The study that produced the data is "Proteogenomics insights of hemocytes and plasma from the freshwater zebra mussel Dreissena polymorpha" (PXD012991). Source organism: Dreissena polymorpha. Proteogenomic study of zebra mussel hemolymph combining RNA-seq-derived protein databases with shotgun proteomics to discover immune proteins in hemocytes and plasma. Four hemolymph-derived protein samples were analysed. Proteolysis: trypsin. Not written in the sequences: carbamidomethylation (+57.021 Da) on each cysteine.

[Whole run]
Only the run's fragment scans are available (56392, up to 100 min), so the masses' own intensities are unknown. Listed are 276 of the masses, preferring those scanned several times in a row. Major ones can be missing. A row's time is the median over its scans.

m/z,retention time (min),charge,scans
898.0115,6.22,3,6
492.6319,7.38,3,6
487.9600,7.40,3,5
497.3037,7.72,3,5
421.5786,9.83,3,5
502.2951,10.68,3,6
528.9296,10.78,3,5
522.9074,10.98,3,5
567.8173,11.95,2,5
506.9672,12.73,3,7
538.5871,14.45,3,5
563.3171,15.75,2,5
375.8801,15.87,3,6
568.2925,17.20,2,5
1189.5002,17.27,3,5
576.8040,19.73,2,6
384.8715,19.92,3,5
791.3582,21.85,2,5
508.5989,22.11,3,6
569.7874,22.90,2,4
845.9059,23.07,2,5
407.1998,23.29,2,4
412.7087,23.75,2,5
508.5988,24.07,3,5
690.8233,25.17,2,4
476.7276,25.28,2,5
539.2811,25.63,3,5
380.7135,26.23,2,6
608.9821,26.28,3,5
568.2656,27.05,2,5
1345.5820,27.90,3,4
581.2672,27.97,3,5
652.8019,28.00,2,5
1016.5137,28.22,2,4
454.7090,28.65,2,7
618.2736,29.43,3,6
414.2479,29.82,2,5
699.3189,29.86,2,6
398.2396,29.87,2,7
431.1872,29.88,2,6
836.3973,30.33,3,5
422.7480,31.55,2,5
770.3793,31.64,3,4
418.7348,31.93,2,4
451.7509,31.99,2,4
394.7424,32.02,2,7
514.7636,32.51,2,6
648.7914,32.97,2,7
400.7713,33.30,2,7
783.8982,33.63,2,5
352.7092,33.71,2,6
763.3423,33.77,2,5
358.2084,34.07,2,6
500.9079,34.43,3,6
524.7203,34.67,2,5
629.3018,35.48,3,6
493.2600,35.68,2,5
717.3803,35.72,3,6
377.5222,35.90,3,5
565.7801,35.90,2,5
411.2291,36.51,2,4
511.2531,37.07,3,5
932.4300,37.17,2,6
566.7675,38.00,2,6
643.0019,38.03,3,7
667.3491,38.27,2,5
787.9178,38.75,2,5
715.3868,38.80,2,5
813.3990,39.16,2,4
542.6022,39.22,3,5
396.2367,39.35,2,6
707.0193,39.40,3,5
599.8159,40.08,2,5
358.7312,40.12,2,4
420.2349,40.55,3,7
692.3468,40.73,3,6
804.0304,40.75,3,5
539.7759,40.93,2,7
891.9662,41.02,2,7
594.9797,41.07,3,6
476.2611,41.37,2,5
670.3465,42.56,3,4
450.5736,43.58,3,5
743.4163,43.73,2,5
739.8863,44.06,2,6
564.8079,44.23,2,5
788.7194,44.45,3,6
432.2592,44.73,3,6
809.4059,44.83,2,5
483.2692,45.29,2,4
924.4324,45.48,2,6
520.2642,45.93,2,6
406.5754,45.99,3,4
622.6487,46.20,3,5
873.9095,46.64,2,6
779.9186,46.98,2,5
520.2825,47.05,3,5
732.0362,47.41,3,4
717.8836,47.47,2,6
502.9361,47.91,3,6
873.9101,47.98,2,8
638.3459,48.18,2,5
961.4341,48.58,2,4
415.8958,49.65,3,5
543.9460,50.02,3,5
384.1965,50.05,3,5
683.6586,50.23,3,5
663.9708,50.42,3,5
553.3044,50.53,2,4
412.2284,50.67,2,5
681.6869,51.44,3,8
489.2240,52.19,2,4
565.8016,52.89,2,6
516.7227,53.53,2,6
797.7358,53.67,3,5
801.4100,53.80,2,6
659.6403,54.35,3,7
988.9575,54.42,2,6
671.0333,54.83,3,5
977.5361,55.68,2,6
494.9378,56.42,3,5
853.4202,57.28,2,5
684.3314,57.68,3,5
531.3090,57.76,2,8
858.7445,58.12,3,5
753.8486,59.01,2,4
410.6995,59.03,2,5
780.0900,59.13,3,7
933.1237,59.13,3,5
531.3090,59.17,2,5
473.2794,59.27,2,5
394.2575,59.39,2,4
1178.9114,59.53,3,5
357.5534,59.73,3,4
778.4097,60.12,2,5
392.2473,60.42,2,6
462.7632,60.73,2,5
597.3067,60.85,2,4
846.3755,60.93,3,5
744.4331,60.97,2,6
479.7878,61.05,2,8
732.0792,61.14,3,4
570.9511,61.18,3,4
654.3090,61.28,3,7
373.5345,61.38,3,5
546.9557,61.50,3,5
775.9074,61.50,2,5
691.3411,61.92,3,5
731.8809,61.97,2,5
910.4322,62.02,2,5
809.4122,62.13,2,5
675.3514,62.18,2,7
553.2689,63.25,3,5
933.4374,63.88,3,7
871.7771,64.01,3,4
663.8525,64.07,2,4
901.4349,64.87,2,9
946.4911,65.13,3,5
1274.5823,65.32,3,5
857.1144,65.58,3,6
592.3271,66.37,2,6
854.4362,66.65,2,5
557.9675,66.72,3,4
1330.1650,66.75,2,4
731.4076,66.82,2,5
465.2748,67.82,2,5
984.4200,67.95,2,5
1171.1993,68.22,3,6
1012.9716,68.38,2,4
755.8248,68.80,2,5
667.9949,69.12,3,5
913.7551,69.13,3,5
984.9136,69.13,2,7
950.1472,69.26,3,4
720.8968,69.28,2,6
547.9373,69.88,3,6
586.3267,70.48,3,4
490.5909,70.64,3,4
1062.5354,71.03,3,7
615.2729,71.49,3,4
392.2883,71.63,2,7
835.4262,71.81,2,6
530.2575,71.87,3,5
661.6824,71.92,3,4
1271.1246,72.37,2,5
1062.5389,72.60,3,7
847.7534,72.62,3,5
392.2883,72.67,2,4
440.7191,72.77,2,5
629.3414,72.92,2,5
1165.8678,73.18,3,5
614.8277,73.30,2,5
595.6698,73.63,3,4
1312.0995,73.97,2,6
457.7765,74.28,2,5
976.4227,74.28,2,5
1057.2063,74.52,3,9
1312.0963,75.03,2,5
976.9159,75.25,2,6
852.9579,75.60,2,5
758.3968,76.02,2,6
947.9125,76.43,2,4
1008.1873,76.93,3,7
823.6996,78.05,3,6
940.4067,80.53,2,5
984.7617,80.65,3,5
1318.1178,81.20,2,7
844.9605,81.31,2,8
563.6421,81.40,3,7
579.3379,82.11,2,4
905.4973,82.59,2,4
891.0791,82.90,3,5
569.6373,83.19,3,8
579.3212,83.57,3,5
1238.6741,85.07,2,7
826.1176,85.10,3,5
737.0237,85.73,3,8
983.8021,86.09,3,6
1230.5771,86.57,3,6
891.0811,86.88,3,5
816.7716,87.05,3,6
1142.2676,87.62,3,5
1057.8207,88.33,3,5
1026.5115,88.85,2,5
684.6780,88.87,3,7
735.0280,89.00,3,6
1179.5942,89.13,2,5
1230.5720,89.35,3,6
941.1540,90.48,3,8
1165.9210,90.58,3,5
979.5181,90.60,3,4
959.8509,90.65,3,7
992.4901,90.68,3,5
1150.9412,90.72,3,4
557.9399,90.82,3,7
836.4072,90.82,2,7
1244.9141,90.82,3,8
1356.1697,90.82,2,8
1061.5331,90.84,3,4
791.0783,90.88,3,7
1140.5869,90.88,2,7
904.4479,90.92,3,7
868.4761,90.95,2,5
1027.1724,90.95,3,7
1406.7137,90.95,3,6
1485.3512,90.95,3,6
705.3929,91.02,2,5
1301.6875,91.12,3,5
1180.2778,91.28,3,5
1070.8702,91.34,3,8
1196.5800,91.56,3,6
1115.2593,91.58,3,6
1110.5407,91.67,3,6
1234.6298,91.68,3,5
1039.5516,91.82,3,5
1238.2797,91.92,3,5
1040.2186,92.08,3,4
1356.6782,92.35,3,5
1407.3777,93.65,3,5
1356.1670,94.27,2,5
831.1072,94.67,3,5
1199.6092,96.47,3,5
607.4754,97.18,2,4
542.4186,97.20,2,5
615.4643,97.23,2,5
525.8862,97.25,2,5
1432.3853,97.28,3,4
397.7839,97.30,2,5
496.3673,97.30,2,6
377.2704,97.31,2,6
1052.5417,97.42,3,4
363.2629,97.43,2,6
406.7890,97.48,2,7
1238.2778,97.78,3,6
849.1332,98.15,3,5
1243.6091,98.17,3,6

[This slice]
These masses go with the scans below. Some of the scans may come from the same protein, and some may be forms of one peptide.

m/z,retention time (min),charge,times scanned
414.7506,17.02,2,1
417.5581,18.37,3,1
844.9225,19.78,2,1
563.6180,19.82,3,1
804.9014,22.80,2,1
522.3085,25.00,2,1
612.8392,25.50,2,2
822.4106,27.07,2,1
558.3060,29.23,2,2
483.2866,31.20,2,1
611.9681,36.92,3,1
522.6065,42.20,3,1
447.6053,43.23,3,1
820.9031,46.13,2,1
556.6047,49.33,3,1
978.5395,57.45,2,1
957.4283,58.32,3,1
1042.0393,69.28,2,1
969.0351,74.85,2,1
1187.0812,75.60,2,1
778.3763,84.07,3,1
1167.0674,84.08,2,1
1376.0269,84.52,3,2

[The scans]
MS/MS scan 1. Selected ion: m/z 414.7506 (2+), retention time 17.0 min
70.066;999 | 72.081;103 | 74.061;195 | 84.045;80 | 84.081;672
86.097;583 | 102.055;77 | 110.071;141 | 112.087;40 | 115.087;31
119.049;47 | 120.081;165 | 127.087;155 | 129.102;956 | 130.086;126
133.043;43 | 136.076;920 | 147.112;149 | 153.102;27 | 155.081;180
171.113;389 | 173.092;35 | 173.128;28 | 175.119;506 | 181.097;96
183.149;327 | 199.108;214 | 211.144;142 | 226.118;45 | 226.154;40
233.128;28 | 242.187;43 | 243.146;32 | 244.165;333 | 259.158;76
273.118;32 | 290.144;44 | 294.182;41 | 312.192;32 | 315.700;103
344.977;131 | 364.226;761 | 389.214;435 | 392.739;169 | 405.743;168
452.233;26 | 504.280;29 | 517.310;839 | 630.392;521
Rank 1: TPLKVDR
Reliability: 99%
Fragment ions:
m/z 70.066: imm P
m/z 72.081: imm V
m/z 74.061: a1
m/z 84.081: imm K-NH3
m/z 86.097: imm L/I
m/z 112.087: imm R-NH3
m/z 171.113: a2
m/z 175.119: y1
m/z 181.097: b2-H2O
m/z 183.149: int(PL-CO)
m/z 199.108: b2
m/z 211.144: int(PL)
m/z 242.187: int(LK)
m/z 259.158: y4 2+
m/z 273.118: y2-NH3
m/z 290.144: y2
m/z 294.182: b3-H2O
m/z 312.192: b3
m/z 315.700: y5 2+
m/z 364.226: y6 2+
m/z 389.214: y3
m/z 405.743: parent-H2O 2+
m/z 517.310: y4
m/z 630.392: y5

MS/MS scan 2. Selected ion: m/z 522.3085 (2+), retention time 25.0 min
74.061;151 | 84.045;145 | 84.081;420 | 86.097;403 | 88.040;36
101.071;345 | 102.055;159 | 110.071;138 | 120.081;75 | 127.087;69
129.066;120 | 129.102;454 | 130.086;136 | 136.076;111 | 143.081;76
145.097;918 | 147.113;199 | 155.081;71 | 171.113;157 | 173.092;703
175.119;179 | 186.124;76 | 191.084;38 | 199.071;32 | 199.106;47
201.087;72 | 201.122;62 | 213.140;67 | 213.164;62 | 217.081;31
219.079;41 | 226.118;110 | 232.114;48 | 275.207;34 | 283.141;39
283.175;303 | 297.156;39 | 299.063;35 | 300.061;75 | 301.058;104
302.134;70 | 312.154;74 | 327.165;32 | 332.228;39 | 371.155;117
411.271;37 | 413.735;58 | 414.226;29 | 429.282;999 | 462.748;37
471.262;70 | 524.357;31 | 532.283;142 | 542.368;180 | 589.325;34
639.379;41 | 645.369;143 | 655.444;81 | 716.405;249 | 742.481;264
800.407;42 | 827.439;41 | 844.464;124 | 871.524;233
Rank 1: TAESIIPGKK
Reliability: 99%
Fragment ions:
m/z 74.061: a1
m/z 84.045: imm E-H2O
m/z 84.081: imm K-NH3
m/z 86.097: imm L/I
m/z 102.055: imm E
m/z 129.102: y1-H2O
m/z 130.086: y1-NH3
m/z 145.097: a2
m/z 147.113: y1
m/z 155.081: b2-H2O
m/z 173.092: b2
m/z 186.124: int(GK)
m/z 199.071: int(ES-H2O)
m/z 201.087: int(AE)
m/z 201.122: int(SI)
m/z 217.081: int(ES)
m/z 275.207: y2
m/z 283.175: int(PGK)
m/z 302.134: b3
m/z 332.228: y3
m/z 371.155: b4-H2O
m/z 411.271: y4-H2O
m/z 429.282: y4
m/z 542.368: y5
m/z 655.444: y6
m/z 742.481: y7
m/z 871.524: y8

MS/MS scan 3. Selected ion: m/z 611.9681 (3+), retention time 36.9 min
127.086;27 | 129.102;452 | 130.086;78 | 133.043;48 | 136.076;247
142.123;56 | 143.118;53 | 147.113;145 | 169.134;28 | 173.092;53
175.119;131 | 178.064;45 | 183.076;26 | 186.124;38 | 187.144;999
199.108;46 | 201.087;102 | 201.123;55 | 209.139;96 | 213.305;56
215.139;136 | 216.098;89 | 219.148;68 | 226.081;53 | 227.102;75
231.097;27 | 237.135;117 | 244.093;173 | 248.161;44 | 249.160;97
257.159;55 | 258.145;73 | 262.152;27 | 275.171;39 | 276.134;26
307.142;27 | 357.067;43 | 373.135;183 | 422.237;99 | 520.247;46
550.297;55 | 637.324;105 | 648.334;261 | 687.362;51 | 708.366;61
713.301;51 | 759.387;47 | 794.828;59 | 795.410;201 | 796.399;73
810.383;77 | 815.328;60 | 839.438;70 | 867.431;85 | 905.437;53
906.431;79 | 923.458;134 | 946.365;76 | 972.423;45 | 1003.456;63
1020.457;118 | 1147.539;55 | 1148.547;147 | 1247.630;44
Rank 1: TINEEVKDEQPEFQK
Reliability: 99%
Fragment ions:
m/z 129.102: y1-H2O
m/z 130.086: y1-NH3
m/z 147.113: y1
m/z 187.144: a2
m/z 215.139: b2
m/z 257.159: y2-H2O
m/z 258.145: y2-NH3
m/z 275.171: y2
m/z 373.135: int(NEE)
m/z 422.237: y3
m/z 648.334: y5
m/z 810.383: y13 2+
m/z 905.437: y7
m/z 1020.457: y8
m/z 1148.547: y9
m/z 1247.630: y10

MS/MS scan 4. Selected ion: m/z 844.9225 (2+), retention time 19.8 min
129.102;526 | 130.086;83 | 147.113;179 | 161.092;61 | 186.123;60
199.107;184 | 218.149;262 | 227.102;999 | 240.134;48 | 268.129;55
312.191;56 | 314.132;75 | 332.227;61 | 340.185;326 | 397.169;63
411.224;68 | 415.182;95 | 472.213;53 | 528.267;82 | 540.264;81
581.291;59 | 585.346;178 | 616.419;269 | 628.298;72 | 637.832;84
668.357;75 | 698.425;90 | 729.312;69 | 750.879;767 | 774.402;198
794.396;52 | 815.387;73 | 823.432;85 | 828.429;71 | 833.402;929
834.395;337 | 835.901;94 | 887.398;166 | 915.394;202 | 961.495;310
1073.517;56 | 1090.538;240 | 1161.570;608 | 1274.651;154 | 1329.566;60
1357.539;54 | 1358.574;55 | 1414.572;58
Rank 1: TSPEIAEKPTNSSEAK
Reliability: 99%
Fragment ions:
m/z 129.102: y1-H2O
m/z 130.086: y1-NH3
m/z 147.113: y1
m/z 161.092: a2
m/z 199.107: int(PT)
m/z 218.149: y2
m/z 227.102: int(PE)
m/z 268.129: b3-H2O
m/z 314.132: int(SPE)
m/z 340.185: int(PEI)
m/z 397.169: b4-H2O
m/z 411.224: int(PEIA)
m/z 415.182: b4
m/z 528.267: b5
m/z 540.264: int(PEIAE)
m/z 581.291: y11 2+
m/z 637.832: y12 2+
m/z 668.357: int(PEIAEK)
m/z 750.879: y14 2+
m/z 794.396: y15 2+
m/z 815.387: y8-H2O
m/z 833.402: y8
m/z 961.495: y9
m/z 1073.517: y10-NH3
m/z 1090.538: y10
m/z 1161.570: y11
m/z 1274.651: y12

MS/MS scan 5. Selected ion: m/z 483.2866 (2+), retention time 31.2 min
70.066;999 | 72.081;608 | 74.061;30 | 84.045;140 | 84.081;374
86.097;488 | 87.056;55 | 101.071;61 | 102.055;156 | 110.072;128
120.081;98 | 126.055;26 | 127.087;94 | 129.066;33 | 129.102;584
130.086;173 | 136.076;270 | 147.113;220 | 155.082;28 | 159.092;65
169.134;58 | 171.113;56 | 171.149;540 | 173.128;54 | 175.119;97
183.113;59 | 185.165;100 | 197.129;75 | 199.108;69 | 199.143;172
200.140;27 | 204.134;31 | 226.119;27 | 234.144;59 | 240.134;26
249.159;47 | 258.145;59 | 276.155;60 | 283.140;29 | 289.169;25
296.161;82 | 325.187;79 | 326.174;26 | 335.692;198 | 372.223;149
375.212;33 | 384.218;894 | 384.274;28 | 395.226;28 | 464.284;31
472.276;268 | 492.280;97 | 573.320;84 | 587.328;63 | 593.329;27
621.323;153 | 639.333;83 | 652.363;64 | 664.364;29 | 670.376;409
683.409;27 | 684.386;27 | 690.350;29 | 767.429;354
Rank 1: VVPPTPVEK
Reliability: 99%
Fragment ions:
m/z 70.066: imm P
m/z 72.081: imm V
m/z 74.061: imm T
m/z 84.045: imm E-H2O
m/z 84.081: imm K-NH3
m/z 102.055: imm E
m/z 129.102: y1-H2O
m/z 130.086: y1-NH3
m/z 147.113: y1
m/z 169.134: int(VP-CO)
m/z 171.113: int(PT-CO)
m/z 171.149: a2
m/z 197.129: int(VP)
m/z 199.108: int(PT)
m/z 199.143: b2
m/z 258.145: y2-H2O
m/z 276.155: y2
m/z 296.161: int(PPT)
m/z 326.174: int(PVE)
m/z 335.692: y6 2+
m/z 375.212: y7-H2O 2+
m/z 384.218: y7 2+
m/z 395.226: int(VPPT)
m/z 472.276: y4
m/z 492.280: int(PPTPV)
m/z 573.320: y5
m/z 621.323: int(PPTPVE)
m/z 652.363: y6-H2O
m/z 670.376: y6
m/z 767.429: y7

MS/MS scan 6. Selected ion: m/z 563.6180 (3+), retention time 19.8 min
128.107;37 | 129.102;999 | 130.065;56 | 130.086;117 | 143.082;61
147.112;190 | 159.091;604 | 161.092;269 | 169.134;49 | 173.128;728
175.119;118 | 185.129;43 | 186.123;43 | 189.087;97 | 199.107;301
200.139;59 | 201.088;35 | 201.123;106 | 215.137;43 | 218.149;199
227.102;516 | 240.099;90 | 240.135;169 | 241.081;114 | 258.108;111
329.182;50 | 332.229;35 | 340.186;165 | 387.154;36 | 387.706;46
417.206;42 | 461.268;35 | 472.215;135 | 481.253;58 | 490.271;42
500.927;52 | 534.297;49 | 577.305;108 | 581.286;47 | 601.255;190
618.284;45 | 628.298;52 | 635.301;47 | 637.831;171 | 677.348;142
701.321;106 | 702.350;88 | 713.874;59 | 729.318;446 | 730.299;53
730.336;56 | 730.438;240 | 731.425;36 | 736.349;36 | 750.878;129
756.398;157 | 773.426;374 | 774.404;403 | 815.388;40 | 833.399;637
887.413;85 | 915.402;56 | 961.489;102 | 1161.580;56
Same neutral mass as scan 4, at another charge and at about the same time. The peaks in common include that scan's y1, y2, y8, y9, y11, y11 2+, y12 2+ and y14 2+.
Rank 1: TSPEIAEKPTNSSEAK
Reliability: 99%
Fragment ions:
m/z 129.102: y1-H2O
m/z 130.086: y1-NH3
m/z 147.112: y1
m/z 161.092: a2
m/z 189.087: b2
m/z 200.139: y2-H2O
m/z 201.123: y2-NH3
m/z 218.149: y2
m/z 329.182: y3-H2O
m/z 340.186: int(PEI)
m/z 417.206: y8 2+
m/z 481.253: y9 2+
m/z 581.286: y11 2+
m/z 618.284: y6-NH3
m/z 635.301: y6
m/z 637.831: y12 2+
m/z 702.350: y13 2+
m/z 736.349: y7
m/z 750.878: y14 2+
m/z 815.388: y8-H2O
m/z 833.399: y8
m/z 961.489: y9
m/z 1161.580: y11

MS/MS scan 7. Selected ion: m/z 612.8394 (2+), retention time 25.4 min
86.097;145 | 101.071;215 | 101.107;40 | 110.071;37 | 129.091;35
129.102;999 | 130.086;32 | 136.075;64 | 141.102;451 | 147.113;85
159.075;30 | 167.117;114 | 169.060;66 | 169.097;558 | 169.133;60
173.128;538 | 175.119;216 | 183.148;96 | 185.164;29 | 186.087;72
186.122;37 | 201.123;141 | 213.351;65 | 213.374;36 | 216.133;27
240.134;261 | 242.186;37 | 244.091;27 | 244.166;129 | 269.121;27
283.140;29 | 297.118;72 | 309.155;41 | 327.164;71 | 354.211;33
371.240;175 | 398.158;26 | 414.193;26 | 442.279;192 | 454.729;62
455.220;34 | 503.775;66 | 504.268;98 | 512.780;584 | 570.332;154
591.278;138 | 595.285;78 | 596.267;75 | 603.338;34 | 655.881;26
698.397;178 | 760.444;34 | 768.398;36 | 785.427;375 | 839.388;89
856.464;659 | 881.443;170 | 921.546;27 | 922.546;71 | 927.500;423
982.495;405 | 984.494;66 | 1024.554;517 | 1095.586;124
Rank 1: TVPAASQQAPVR
Reliability: 99%
Fragment ions:
m/z 101.071: imm Q
m/z 141.102: int(PA-CO)
m/z 159.075: int(AS)
m/z 169.097: int(PA)
m/z 173.128: a2
m/z 175.119: y1
m/z 201.123: b2
m/z 240.134: int(PAA)
m/z 327.164: int(PAAS)
m/z 354.211: y3-NH3
m/z 371.240: y3
m/z 442.279: y4
m/z 503.775: y10-H2O 2+
m/z 504.268: y10-NH3 2+
m/z 512.780: y10 2+
m/z 570.332: y5
m/z 698.397: y6
m/z 768.398: y7-NH3
m/z 785.427: y7
m/z 856.464: y8
m/z 927.500: y9
m/z 1024.554: y10

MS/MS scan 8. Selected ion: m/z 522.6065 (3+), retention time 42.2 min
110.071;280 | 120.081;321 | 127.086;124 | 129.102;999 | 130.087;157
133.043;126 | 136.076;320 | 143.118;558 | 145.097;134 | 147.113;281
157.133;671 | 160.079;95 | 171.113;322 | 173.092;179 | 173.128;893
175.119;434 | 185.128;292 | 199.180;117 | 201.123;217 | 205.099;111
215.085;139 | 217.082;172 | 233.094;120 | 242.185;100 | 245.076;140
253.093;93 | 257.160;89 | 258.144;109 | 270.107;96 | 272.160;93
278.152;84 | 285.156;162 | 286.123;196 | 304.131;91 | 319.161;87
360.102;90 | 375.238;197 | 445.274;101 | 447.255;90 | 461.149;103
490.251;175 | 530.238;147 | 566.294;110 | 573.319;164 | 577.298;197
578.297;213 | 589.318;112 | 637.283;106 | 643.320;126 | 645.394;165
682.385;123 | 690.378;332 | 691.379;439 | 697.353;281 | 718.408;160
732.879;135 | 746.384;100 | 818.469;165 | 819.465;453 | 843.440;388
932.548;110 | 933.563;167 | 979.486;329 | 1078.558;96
Rank 1: ALMTAVCTSAIKGDK
Reliability: 99%
Fragment ions:
m/z 129.102: y1-H2O
m/z 130.087: y1-NH3
m/z 133.043: imm C(cam)
m/z 147.113: y1
m/z 157.133: a2
m/z 185.128: b2
m/z 272.160: y5-NH3 2+
m/z 286.123: int(MTA-H2O)
m/z 304.131: int(MTA)
m/z 319.161: y3
m/z 447.255: y4
m/z 490.251: y9 2+
m/z 566.294: y11-H2O 2+
m/z 718.408: y7
m/z 819.465: y8
m/z 979.486: y9
m/z 1078.558: y10

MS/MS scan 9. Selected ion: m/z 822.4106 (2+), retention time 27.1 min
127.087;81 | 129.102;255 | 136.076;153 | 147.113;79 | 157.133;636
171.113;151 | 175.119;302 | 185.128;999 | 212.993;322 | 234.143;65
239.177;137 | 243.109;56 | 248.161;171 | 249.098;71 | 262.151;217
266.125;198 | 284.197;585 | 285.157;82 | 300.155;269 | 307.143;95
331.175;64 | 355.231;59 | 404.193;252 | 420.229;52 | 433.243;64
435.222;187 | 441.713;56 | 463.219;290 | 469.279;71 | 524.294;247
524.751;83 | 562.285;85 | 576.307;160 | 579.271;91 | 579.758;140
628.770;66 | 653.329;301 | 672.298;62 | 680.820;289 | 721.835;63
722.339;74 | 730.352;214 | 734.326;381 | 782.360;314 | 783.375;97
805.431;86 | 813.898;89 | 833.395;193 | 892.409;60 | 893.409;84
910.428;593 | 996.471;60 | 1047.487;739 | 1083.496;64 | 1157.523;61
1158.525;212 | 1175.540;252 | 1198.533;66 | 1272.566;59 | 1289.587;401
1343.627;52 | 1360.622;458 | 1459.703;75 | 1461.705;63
Rank 1: AIVANQHQEEYVSR
Reliability: 99%
Fragment ions:
m/z 136.076: imm Y
m/z 157.133: a2
m/z 171.113: int(VA)
m/z 175.119: y1
m/z 185.128: b2
m/z 243.109: int(NQ)
m/z 262.151: y2
m/z 266.125: int(QH)
m/z 284.197: b3
m/z 285.157: int(VAN)
m/z 355.231: b4
m/z 469.279: b5
m/z 579.271: y9-H2O 2+
m/z 579.758: y9-NH3 2+
m/z 653.329: y5
m/z 672.298: y11-NH3 2+
m/z 680.820: y11 2+
m/z 721.835: y12-NH3 2+
m/z 722.339: y12-NH3 2+ M+1
m/z 730.352: y12 2+
m/z 782.360: y6
m/z 813.898: parent-NH3 2+
m/z 892.409: y7-H2O
m/z 893.409: y7-NH3
m/z 910.428: y7
m/z 1047.487: y8
m/z 1157.523: y9-H2O
m/z 1158.525: y9-NH3
m/z 1175.540: y9
m/z 1272.566: y10-NH3
m/z 1289.587: y10
m/z 1360.622: y11
m/z 1459.703: y12

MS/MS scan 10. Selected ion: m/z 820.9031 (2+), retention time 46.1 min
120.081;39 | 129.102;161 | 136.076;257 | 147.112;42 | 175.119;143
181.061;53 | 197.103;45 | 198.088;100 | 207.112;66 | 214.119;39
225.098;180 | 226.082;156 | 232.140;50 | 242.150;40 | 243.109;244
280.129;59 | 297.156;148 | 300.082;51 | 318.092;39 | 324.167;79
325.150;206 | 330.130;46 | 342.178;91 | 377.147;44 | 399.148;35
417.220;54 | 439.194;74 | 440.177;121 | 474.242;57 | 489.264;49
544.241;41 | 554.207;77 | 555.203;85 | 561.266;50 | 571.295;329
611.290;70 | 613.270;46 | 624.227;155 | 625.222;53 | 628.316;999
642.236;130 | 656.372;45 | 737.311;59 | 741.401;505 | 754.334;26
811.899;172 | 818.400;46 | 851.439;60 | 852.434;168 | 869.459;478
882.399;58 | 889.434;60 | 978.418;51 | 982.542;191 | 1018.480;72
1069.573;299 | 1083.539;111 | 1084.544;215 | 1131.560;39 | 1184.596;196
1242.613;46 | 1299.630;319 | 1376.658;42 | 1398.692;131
Rank 1: QNVDDSIQLGPGGGAGR
Reliability: 99%
Fragment ions:
m/z 175.119: y1
m/z 214.119: int(NV)
m/z 225.098: b2-H2O
m/z 226.082: b2-NH3
m/z 232.140: y2
m/z 242.150: int(IQ)
m/z 243.109: b2
m/z 300.082: int(DDS-H2O)
m/z 318.092: int(DDS)
m/z 324.167: b3-H2O
m/z 325.150: b3-NH3
m/z 330.130: int(VDD)
m/z 342.178: b3
m/z 417.220: y5
m/z 439.194: b4-H2O
m/z 440.177: b4-NH3
m/z 474.242: y6
m/z 555.203: b5-NH3
m/z 571.295: y7
m/z 611.290: y8-NH3
m/z 628.316: y8
m/z 642.236: b6-NH3
m/z 741.401: y9
m/z 754.334: b7-H2O
m/z 811.899: parent-H2O 2+
m/z 852.434: y10-NH3
m/z 869.459: y10
m/z 882.399: b8-H2O
m/z 982.542: y11
m/z 1069.573: y12
m/z 1184.596: y13
m/z 1299.630: y14
m/z 1398.692: y15

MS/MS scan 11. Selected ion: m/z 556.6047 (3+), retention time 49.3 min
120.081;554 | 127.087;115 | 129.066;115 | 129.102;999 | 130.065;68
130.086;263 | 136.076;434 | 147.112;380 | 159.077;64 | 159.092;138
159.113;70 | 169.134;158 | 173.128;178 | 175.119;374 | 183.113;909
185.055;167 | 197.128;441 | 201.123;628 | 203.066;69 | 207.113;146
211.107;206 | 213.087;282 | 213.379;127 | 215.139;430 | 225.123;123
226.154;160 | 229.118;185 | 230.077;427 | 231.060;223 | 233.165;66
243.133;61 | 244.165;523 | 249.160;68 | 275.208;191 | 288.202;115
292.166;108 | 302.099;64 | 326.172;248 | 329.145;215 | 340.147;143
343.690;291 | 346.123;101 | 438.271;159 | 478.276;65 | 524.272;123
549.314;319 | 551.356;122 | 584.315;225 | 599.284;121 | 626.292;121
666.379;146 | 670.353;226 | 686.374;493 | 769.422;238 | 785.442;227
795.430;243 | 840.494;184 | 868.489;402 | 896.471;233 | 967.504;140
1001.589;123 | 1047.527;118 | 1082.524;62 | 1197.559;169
Rank 1: EVEIDDATEDLYKK
Reliability: 99%
Fragment ions:
m/z 129.102: y1-H2O
m/z 130.086: y1-NH3
m/z 136.076: imm Y
m/z 147.112: y1
m/z 201.123: a2
m/z 211.107: b2-H2O
m/z 229.118: b2
m/z 275.208: y2
m/z 302.099: int(DDA)
m/z 340.147: b3-H2O
m/z 346.123: int(TED)
m/z 438.271: y3
m/z 551.356: y4
m/z 599.284: y10 2+
m/z 666.379: y5
m/z 795.430: y6
m/z 896.471: y7
m/z 967.504: y8
m/z 1082.524: y9
m/z 1197.559: y10
Looks chimeric with: DNVVHAVFGR (2+), giving y1 175.119, b2 230.077, b3 329.145, y4 478.276, y5 549.314, y6 686.374, y7 785.442

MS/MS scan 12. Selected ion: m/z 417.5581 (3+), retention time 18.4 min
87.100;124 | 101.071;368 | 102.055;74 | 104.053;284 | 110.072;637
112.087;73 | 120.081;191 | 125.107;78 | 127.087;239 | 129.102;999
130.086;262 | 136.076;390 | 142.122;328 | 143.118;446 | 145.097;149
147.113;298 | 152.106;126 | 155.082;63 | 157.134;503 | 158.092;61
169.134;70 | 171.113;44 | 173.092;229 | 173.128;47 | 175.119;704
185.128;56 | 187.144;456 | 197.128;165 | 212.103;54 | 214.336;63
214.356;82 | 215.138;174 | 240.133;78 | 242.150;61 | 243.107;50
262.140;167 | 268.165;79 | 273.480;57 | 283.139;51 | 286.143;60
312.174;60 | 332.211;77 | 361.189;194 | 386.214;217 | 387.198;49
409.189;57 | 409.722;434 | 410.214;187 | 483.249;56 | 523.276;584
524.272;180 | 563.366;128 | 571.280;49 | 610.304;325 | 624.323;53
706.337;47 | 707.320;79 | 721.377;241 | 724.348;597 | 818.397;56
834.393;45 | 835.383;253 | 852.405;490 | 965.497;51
Rank 1: LTAIQNSPNHR
Reliability: 99%
Fragment ions:
m/z 101.071: imm Q
m/z 110.072: imm H
m/z 112.087: imm R-NH3
m/z 158.092: y1-NH3
m/z 175.119: y1
m/z 187.144: a2
m/z 197.128: b2-H2O
m/z 215.138: b2
m/z 262.140: y4 2+
m/z 268.165: b3-H2O
m/z 312.174: y2
m/z 483.249: y8 2+
m/z 523.276: y4
m/z 610.304: y5
m/z 706.337: y6-H2O
m/z 707.320: y6-NH3
m/z 724.348: y6
m/z 834.393: y7-H2O
m/z 835.383: y7-NH3
m/z 852.405: y7
m/z 965.497: y8

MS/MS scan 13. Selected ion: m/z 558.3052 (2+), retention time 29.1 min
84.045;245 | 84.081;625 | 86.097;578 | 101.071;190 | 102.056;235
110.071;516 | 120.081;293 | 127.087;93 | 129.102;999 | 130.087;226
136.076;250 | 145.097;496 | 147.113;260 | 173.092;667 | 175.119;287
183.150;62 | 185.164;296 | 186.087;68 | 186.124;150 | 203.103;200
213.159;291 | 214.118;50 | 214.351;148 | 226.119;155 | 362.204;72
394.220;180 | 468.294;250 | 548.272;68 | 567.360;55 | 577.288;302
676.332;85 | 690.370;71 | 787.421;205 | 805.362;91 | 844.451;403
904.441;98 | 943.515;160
Rank 1: TAVGPLSQTNK
Reliability: 99%
Fragment ions:
m/z 84.045: imm Q-NH3
m/z 84.081: imm K-NH3
m/z 86.097: imm L/I
m/z 101.071: imm Q
m/z 129.102: y1-H2O
m/z 130.087: y1-NH3
m/z 145.097: a2
m/z 147.113: y1
m/z 173.092: b2
m/z 362.204: y3
m/z 394.220: y7 2+
m/z 577.288: y5
m/z 690.370: y6
m/z 787.421: y7
m/z 844.451: y8
m/z 943.515: y9

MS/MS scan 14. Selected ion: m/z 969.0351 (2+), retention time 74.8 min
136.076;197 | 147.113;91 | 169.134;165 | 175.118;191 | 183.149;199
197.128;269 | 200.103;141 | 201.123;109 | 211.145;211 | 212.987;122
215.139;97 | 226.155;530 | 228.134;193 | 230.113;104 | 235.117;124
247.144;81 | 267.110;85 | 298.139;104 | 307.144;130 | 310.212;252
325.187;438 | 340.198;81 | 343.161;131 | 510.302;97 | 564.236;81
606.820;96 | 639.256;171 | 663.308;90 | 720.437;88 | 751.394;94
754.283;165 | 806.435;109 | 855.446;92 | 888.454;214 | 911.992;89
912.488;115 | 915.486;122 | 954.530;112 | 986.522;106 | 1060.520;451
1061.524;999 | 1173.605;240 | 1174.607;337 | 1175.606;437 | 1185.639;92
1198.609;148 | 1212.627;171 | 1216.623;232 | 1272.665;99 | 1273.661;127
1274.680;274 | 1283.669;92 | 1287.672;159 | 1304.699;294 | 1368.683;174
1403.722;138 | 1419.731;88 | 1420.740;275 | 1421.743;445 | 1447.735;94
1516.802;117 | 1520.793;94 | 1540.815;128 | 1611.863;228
Rank 1: no peptide assigned

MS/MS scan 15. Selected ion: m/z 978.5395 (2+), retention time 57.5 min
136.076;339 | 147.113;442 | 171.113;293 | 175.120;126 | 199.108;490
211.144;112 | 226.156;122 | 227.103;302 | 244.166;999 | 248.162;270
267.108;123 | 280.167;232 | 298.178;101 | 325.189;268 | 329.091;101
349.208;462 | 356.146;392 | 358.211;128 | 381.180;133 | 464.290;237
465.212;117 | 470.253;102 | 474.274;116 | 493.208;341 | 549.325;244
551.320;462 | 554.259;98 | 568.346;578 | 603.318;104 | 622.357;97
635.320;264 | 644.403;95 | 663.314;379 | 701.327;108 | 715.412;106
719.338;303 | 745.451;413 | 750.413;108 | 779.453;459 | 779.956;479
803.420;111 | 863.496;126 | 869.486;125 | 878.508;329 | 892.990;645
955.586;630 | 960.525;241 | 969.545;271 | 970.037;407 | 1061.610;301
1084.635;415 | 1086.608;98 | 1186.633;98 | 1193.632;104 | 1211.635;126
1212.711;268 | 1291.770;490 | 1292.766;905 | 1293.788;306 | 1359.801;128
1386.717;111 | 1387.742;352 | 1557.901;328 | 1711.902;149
Rank 1: EAPTPTFKEPLPVTVTTK
Reliability: 99%
Fragment ions:
m/z 147.113: y1
m/z 248.162: y2
m/z 280.167: int(PVT-H2O)
m/z 298.178: int(PVT)
m/z 349.208: y3
m/z 381.180: b4-H2O
m/z 474.274: int(PTFK)
m/z 549.325: y5
m/z 603.318: int(PTFKE)
m/z 745.451: y7
m/z 779.453: y14 2+
m/z 779.956: y14 2+ M+1
m/z 869.486: y16-H2O 2+
m/z 878.508: y16 2+
m/z 955.586: y9
m/z 969.545: parent-H2O 2+
m/z 970.037: parent-NH3 2+
m/z 1084.635: y10
m/z 1193.632: b11-H2O
m/z 1211.635: b11
m/z 1212.711: y11
m/z 1359.801: y12
m/z 1557.901: y14
Looks chimeric with: VAPEEHPVLLTEAPLNPK (2+), giving b2 171.113, y2 244.166, y3 358.211, y5 568.346, b6 663.314, y12 1291.770

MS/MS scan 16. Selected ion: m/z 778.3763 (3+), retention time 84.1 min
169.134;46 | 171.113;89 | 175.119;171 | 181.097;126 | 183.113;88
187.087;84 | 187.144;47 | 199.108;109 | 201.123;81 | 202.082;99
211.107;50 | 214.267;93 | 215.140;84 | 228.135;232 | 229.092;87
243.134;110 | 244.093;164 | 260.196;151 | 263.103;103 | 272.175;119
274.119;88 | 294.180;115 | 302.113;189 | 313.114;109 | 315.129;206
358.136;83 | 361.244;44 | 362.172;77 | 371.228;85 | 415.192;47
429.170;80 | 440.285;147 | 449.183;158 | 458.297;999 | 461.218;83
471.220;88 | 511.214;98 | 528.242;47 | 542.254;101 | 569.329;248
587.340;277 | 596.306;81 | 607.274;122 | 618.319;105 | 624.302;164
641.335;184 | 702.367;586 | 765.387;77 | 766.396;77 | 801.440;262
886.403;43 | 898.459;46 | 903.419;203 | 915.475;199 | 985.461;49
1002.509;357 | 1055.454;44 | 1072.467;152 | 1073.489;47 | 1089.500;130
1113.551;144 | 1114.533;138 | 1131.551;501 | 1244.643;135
Rank 1: LNNEAVFDWIESNVDEPTIK
Reliability: 90%
Fragment ions:
m/z 171.113: int(AV)
m/z 181.097: int(PT-H2O)
m/z 187.144: int(TI-CO)
m/z 199.108: int(PT)
m/z 202.082: int(SN)
m/z 211.107: b2-NH3
m/z 215.140: int(TI)
m/z 228.135: b2
m/z 229.092: int(NN)
m/z 243.134: int(IE)
m/z 244.093: int(NE)
m/z 260.196: y2
m/z 263.103: int(FD)
m/z 274.119: int(DW-CO)
m/z 302.113: int(DW)
m/z 315.129: int(NEA)
m/z 358.136: int(NNE)
m/z 361.244: y3
m/z 362.172: int(VFD)
m/z 429.170: int(NNEA)
m/z 440.285: y4-H2O
m/z 449.183: int(FDW)
m/z 458.297: y4
m/z 471.220: b4
m/z 542.254: b5
m/z 569.329: y5-H2O
m/z 587.340: y5
m/z 624.302: b6-NH3
m/z 702.367: y6
m/z 801.440: y7
m/z 886.403: b8-NH3
m/z 898.459: y8-NH3
m/z 903.419: b8
m/z 915.475: y8
m/z 1002.509: y9
m/z 1072.467: b9-NH3
m/z 1089.500: b9
m/z 1113.551: y10-H2O
m/z 1114.533: y10-NH3
m/z 1131.551: y10
m/z 1244.643: y11

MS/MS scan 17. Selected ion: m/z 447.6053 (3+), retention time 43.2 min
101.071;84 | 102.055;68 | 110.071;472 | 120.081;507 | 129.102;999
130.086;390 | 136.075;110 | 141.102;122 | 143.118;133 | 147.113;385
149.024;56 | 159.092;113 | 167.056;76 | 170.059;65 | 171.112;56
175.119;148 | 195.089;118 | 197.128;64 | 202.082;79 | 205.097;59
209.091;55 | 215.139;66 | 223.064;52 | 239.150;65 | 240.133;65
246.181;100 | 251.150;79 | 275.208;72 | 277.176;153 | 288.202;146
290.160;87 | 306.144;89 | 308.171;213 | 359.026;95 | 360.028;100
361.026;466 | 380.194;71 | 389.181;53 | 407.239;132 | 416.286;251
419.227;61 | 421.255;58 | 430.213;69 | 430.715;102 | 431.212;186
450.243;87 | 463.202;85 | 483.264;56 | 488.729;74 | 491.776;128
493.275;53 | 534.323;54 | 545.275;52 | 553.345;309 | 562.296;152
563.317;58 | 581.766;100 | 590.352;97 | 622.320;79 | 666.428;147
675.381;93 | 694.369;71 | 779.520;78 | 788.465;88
Rank 1: KQTGFLLHGLVK
Reliability: 99%
Fragment ions:
m/z 101.071: imm Q
m/z 110.071: imm H
m/z 120.081: b2-H2O 2+
m/z 129.102: y1-H2O
m/z 130.086: y1-NH3
m/z 143.118: int(GL-CO)
m/z 147.113: y1
m/z 171.112: int(GL)
m/z 195.089: int(HG)
m/z 205.097: int(GF)
m/z 239.150: b2-H2O
m/z 240.133: b2-NH3
m/z 246.181: y2
m/z 251.150: int(LH)
m/z 277.176: y5 2+
m/z 306.144: int(TGF)
m/z 308.171: int(LHG)
m/z 407.239: int(HGLV)
m/z 416.286: y4
m/z 419.227: int(TGFL)
m/z 421.255: int(LLHG)
m/z 483.264: b9-NH3 2+
m/z 491.776: b9 2+
m/z 545.275: b5-NH3
m/z 553.345: y5
m/z 562.296: b5
m/z 666.428: y6
m/z 675.381: b6
m/z 788.465: b7

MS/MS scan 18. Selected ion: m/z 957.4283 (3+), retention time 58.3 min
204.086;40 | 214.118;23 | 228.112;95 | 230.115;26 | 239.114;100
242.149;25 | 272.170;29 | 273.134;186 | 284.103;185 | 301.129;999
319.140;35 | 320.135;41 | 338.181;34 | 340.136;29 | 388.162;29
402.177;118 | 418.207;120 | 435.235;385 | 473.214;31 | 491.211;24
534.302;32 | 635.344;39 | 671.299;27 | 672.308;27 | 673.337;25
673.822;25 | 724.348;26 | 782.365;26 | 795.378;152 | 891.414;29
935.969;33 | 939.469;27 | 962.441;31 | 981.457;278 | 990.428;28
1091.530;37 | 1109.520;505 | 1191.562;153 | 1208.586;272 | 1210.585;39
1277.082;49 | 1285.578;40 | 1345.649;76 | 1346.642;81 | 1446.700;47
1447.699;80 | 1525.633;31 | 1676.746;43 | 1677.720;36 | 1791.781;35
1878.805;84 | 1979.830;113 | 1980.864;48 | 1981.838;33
Rank 1: no confident match

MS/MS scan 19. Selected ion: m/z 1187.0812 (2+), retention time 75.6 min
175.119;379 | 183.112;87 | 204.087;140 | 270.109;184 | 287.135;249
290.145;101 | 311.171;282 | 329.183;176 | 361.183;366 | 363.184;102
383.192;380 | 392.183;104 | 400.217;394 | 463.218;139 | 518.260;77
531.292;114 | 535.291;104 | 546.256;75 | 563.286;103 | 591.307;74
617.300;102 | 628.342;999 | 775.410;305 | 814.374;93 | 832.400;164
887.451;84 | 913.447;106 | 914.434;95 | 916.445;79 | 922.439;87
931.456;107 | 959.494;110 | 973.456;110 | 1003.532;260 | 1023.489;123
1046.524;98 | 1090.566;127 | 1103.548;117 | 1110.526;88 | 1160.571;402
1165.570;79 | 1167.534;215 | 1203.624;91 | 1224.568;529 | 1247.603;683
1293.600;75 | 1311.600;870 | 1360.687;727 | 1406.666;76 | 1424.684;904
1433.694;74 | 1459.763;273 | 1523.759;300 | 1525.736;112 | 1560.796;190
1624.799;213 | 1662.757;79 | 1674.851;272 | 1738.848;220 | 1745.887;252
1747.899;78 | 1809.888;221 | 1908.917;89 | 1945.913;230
Rank 1: VTQVPWNDDDLSPETSLISEK
Reliability: 90%
Fragment ions:
m/z 183.112: b2-H2O
m/z 311.171: b3-H2O
m/z 329.183: b3
m/z 363.184: y3
m/z 922.439: b8-H2O
m/z 973.456: y17 2+
m/z 1003.532: y9
m/z 1090.566: y10
m/z 1203.624: y11
m/z 1433.694: y13
m/z 1662.757: y15
m/z 1945.913: y17

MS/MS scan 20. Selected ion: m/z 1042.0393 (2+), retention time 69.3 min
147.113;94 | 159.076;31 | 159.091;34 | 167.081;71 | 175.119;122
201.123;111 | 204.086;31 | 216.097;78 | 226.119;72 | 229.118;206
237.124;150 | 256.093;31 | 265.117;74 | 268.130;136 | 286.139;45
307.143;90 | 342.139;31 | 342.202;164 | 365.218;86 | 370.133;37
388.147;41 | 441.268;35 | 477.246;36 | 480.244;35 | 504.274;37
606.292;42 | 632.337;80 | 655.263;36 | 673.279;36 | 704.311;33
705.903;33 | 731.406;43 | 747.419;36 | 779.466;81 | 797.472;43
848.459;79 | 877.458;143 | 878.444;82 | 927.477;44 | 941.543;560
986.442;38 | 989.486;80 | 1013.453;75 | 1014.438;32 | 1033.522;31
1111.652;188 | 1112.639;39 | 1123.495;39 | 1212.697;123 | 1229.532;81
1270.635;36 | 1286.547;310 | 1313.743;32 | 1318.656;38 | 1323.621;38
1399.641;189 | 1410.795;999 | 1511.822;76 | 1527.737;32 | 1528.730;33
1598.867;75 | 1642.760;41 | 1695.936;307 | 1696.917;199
Rank 1: GGDSAPSTPTTGLPIVQISER
Reliability: 99%
Fragment ions:
m/z 159.076: int(SA)
m/z 175.119: y1
m/z 201.123: int(IS)
m/z 268.130: int(PST-H2O)
m/z 286.139: int(PST)
m/z 370.133: b5-H2O
m/z 388.147: b5
m/z 504.274: y4
m/z 632.337: y5
m/z 655.263: b8-H2O
m/z 673.279: b8
m/z 705.903: y13 2+
m/z 731.406: y6
m/z 747.419: y14-H2O 2+
m/z 848.459: y16 2+
m/z 941.543: y8
m/z 1033.522: parent-NH3 2+
m/z 1111.652: y10
m/z 1212.697: y11
m/z 1313.743: y12
m/z 1410.795: y13
m/z 1598.867: y15
m/z 1695.936: y16
Looks chimeric with: EVIVDKIGGADETFEDFAK (2+), giving y1 147.113, b2 229.118, b3 342.202, y3 365.218, b4 441.268, y4 480.244, b7 797.472, y8 986.442, y11 1229.532, y12 1286.547, y13 1399.641, y14 1527.737, y15 1642.760

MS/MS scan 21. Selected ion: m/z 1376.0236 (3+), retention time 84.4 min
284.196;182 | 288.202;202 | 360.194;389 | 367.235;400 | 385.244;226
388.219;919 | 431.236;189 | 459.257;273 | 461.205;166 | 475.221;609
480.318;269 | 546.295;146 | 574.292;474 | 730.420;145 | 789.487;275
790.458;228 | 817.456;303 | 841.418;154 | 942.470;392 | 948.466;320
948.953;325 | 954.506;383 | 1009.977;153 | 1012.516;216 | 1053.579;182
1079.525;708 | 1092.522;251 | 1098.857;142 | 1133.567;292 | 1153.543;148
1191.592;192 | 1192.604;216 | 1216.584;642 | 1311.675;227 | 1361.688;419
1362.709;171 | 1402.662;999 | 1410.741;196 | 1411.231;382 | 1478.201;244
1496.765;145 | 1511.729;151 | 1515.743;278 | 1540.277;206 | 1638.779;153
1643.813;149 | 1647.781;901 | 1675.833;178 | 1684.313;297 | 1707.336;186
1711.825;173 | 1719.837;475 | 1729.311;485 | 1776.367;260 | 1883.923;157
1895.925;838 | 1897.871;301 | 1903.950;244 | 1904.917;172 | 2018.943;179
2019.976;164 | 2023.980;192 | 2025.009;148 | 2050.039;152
Rank 1: QIQPLNLVYQIAGQGPEEYSYNQQGIVYNNELAPSGK via the M+3 peak
Reliability: 45%
Alternative assignments: QIQPLNLVYQIAGQGPEEYSYN(deam)QQGIVYNNELAPSGK via the M+2 peak 5%
Either deamidation, or the instrument picked a heavier isotope.
Fragment ions for the leading candidate:
m/z 388.219: y4
m/z 459.257: y5
m/z 790.458: b7-NH3
m/z 1092.522: y10
m/z 1191.592: y11
m/z 1192.604: y11 M+1
m/z 1361.688: y13

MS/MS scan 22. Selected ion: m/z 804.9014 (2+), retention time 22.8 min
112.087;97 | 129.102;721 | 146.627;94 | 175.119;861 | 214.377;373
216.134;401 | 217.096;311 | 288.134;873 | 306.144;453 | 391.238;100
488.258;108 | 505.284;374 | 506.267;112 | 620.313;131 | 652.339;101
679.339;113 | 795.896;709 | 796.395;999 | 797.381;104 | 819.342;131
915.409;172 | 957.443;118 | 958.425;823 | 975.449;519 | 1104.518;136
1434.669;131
Rank 1: FSALSKPEEDSSRR
Reliability: 90%
Fragment ions:
m/z 112.087: imm R-NH3
m/z 175.119: y1
m/z 216.134: int(SK)
m/z 217.096: b2-H2O
m/z 288.134: b3-H2O
m/z 306.144: b3
m/z 505.284: y4
m/z 506.267: b5
m/z 620.313: y5
m/z 652.339: y11 2+
m/z 679.339: y12-NH3 2+
m/z 795.896: parent-H2O 2+
m/z 796.395: parent-NH3 2+
m/z 957.443: y8-H2O
m/z 958.425: y8-NH3
m/z 975.449: y8
m/z 1104.518: b10
m/z 1434.669: b13

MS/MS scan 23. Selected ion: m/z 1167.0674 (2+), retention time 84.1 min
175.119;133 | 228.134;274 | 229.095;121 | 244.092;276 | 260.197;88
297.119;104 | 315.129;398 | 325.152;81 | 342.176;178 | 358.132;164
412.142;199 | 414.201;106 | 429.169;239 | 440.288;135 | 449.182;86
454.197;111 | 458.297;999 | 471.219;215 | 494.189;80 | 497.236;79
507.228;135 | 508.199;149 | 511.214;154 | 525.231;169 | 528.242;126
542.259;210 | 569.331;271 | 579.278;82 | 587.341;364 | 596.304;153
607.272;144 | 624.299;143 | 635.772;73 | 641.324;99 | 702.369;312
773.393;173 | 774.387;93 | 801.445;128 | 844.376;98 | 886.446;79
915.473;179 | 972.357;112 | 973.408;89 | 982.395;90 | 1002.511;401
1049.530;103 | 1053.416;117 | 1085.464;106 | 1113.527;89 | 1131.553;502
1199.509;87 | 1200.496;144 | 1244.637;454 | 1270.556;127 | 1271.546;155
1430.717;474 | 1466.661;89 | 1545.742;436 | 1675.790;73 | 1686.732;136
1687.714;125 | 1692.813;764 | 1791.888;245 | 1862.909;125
The same neutral mass as scan 16, at another charge and at about the same time. Shared peaks include that scan's y2, y4, y5, y6, y8, y9, y10 and y11.
Rank 1: LNNEAVFDWIESNVDEPTIK
Reliability: 99%
Fragment ions:
m/z 228.134: b2
m/z 229.095: int(NN)
m/z 244.092: int(NE)
m/z 260.197: y2
m/z 297.119: int(NEA-H2O)
m/z 315.129: int(NEA)
m/z 325.152: b3-NH3
m/z 342.176: b3
m/z 414.201: int(NEAV)
m/z 440.288: y4-H2O
m/z 449.182: int(FDW)
m/z 454.197: b4-NH3
m/z 458.297: y4
m/z 471.219: b4
m/z 525.231: b5-NH3
m/z 542.259: b5
m/z 569.331: y5-H2O
m/z 587.341: y5
m/z 624.299: b6-NH3
m/z 641.324: b6
m/z 702.369: y6
m/z 915.473: y8
m/z 1002.511: y9
m/z 1131.553: y10
m/z 1244.637: y11
m/z 1430.717: y12
m/z 1545.742: y13
m/z 1675.790: y14-NH3
m/z 1692.813: y14
m/z 1791.888: y15
m/z 1862.909: y16

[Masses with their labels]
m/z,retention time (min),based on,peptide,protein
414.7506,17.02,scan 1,TPLKVDR,Uncharacterized protein (A0A9D4JS11)
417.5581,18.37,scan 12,LTAIQNSPNHR,Uncharacterized protein (A0A9D4GPP2)
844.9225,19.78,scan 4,TSPEIAEKPTNSSEAK,Uncharacterized protein (A0A9D4JS11)
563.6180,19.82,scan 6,TSPEIAEKPTNSSEAK,Uncharacterized protein (A0A9D4JS11)
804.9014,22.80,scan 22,FSALSKPEEDSSRR,Uncharacterized protein (A0A9D4JS11)
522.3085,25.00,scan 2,TAESIIPGKK,Uncharacterized protein (A0A9D4JS11)
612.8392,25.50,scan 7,TVPAASQQAPVR,Uncharacterized protein (A0A9D4JS11)
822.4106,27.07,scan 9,AIVANQHQEEYVSR,Uncharacterized protein (A0A9D4JS11)
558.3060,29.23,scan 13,TAVGPLSQTNK,Uncharacterized protein (A0A9D4JS11)
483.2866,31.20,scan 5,VVPPTPVEK,Uncharacterized protein (A0A9D4JS11)
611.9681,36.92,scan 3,TINEEVKDEQPEFQK,Uncharacterized protein (A0A9D4GPP2)
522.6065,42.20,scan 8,ALMTAVCTSAIKGDK,Uncharacterized protein (A0A9D4JS11)
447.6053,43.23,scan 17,KQTGFLLHGLVK,Uncharacterized protein (A0A9D4JS11)
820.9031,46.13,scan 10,QNVDDSIQLGPGGGAGR,Uncharacterized protein (A0A9D4JS11)
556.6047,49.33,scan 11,EVEIDDATEDLYKK,Uncharacterized protein (A0A9D4JS11)
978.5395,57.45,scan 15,EAPTPTFKEPLPVTVTTK,Uncharacterized protein (A0A9D4JS11)
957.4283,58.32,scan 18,unassigned,-
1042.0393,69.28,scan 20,GGDSAPSTPTTGLPIVQISER,Uncharacterized protein (A0A9D4JS11)
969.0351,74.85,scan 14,unassigned,-
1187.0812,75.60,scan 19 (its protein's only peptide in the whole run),VTQVPWNDDDLSPETSLISEK,methylenetetrahydrofolate reductase (NADPH) (A0A9D4H824) (rests on one peptide)
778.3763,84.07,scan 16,LNNEAVFDWIESNVDEPTIK,Uncharacterized protein (A0A9D4JS11)
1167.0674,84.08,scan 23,LNNEAVFDWIESNVDEPTIK,Uncharacterized protein (A0A9D4JS11)
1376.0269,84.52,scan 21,QIQPLNLVYQIAGQGPEEYSYNQQGIVYNNELAPSGK via the M+3 peak (only a guess),"Uncharacterized protein (A0A9D4JS11), if the peptide is right"

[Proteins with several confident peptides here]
- Scans 1, 2, 4, 5, 6, 7, 8, 9, 10, 11, 13, 15, 16, 17, 20, 22 and 23: 15 peptides of Uncharacterized protein (DPMN_123942, A0A9D4JS11). These scans cover residues 366-377, 415-449, 523-540, 732-745, 1043-1049, 1061-1077, 1111-1124, 1166-1179, 1269-1280, 1334-1344, 1399-1419, 1429-1448 and 1455-1469 of its 1570 residues. Scan 21 may belong here too.
- Scans 3 and 12: 2 peptides of Uncharacterized protein (DPMN_120838, A0A9D4GPP2). These scans cover residues 25-35 and 165-179 of its 193 residues.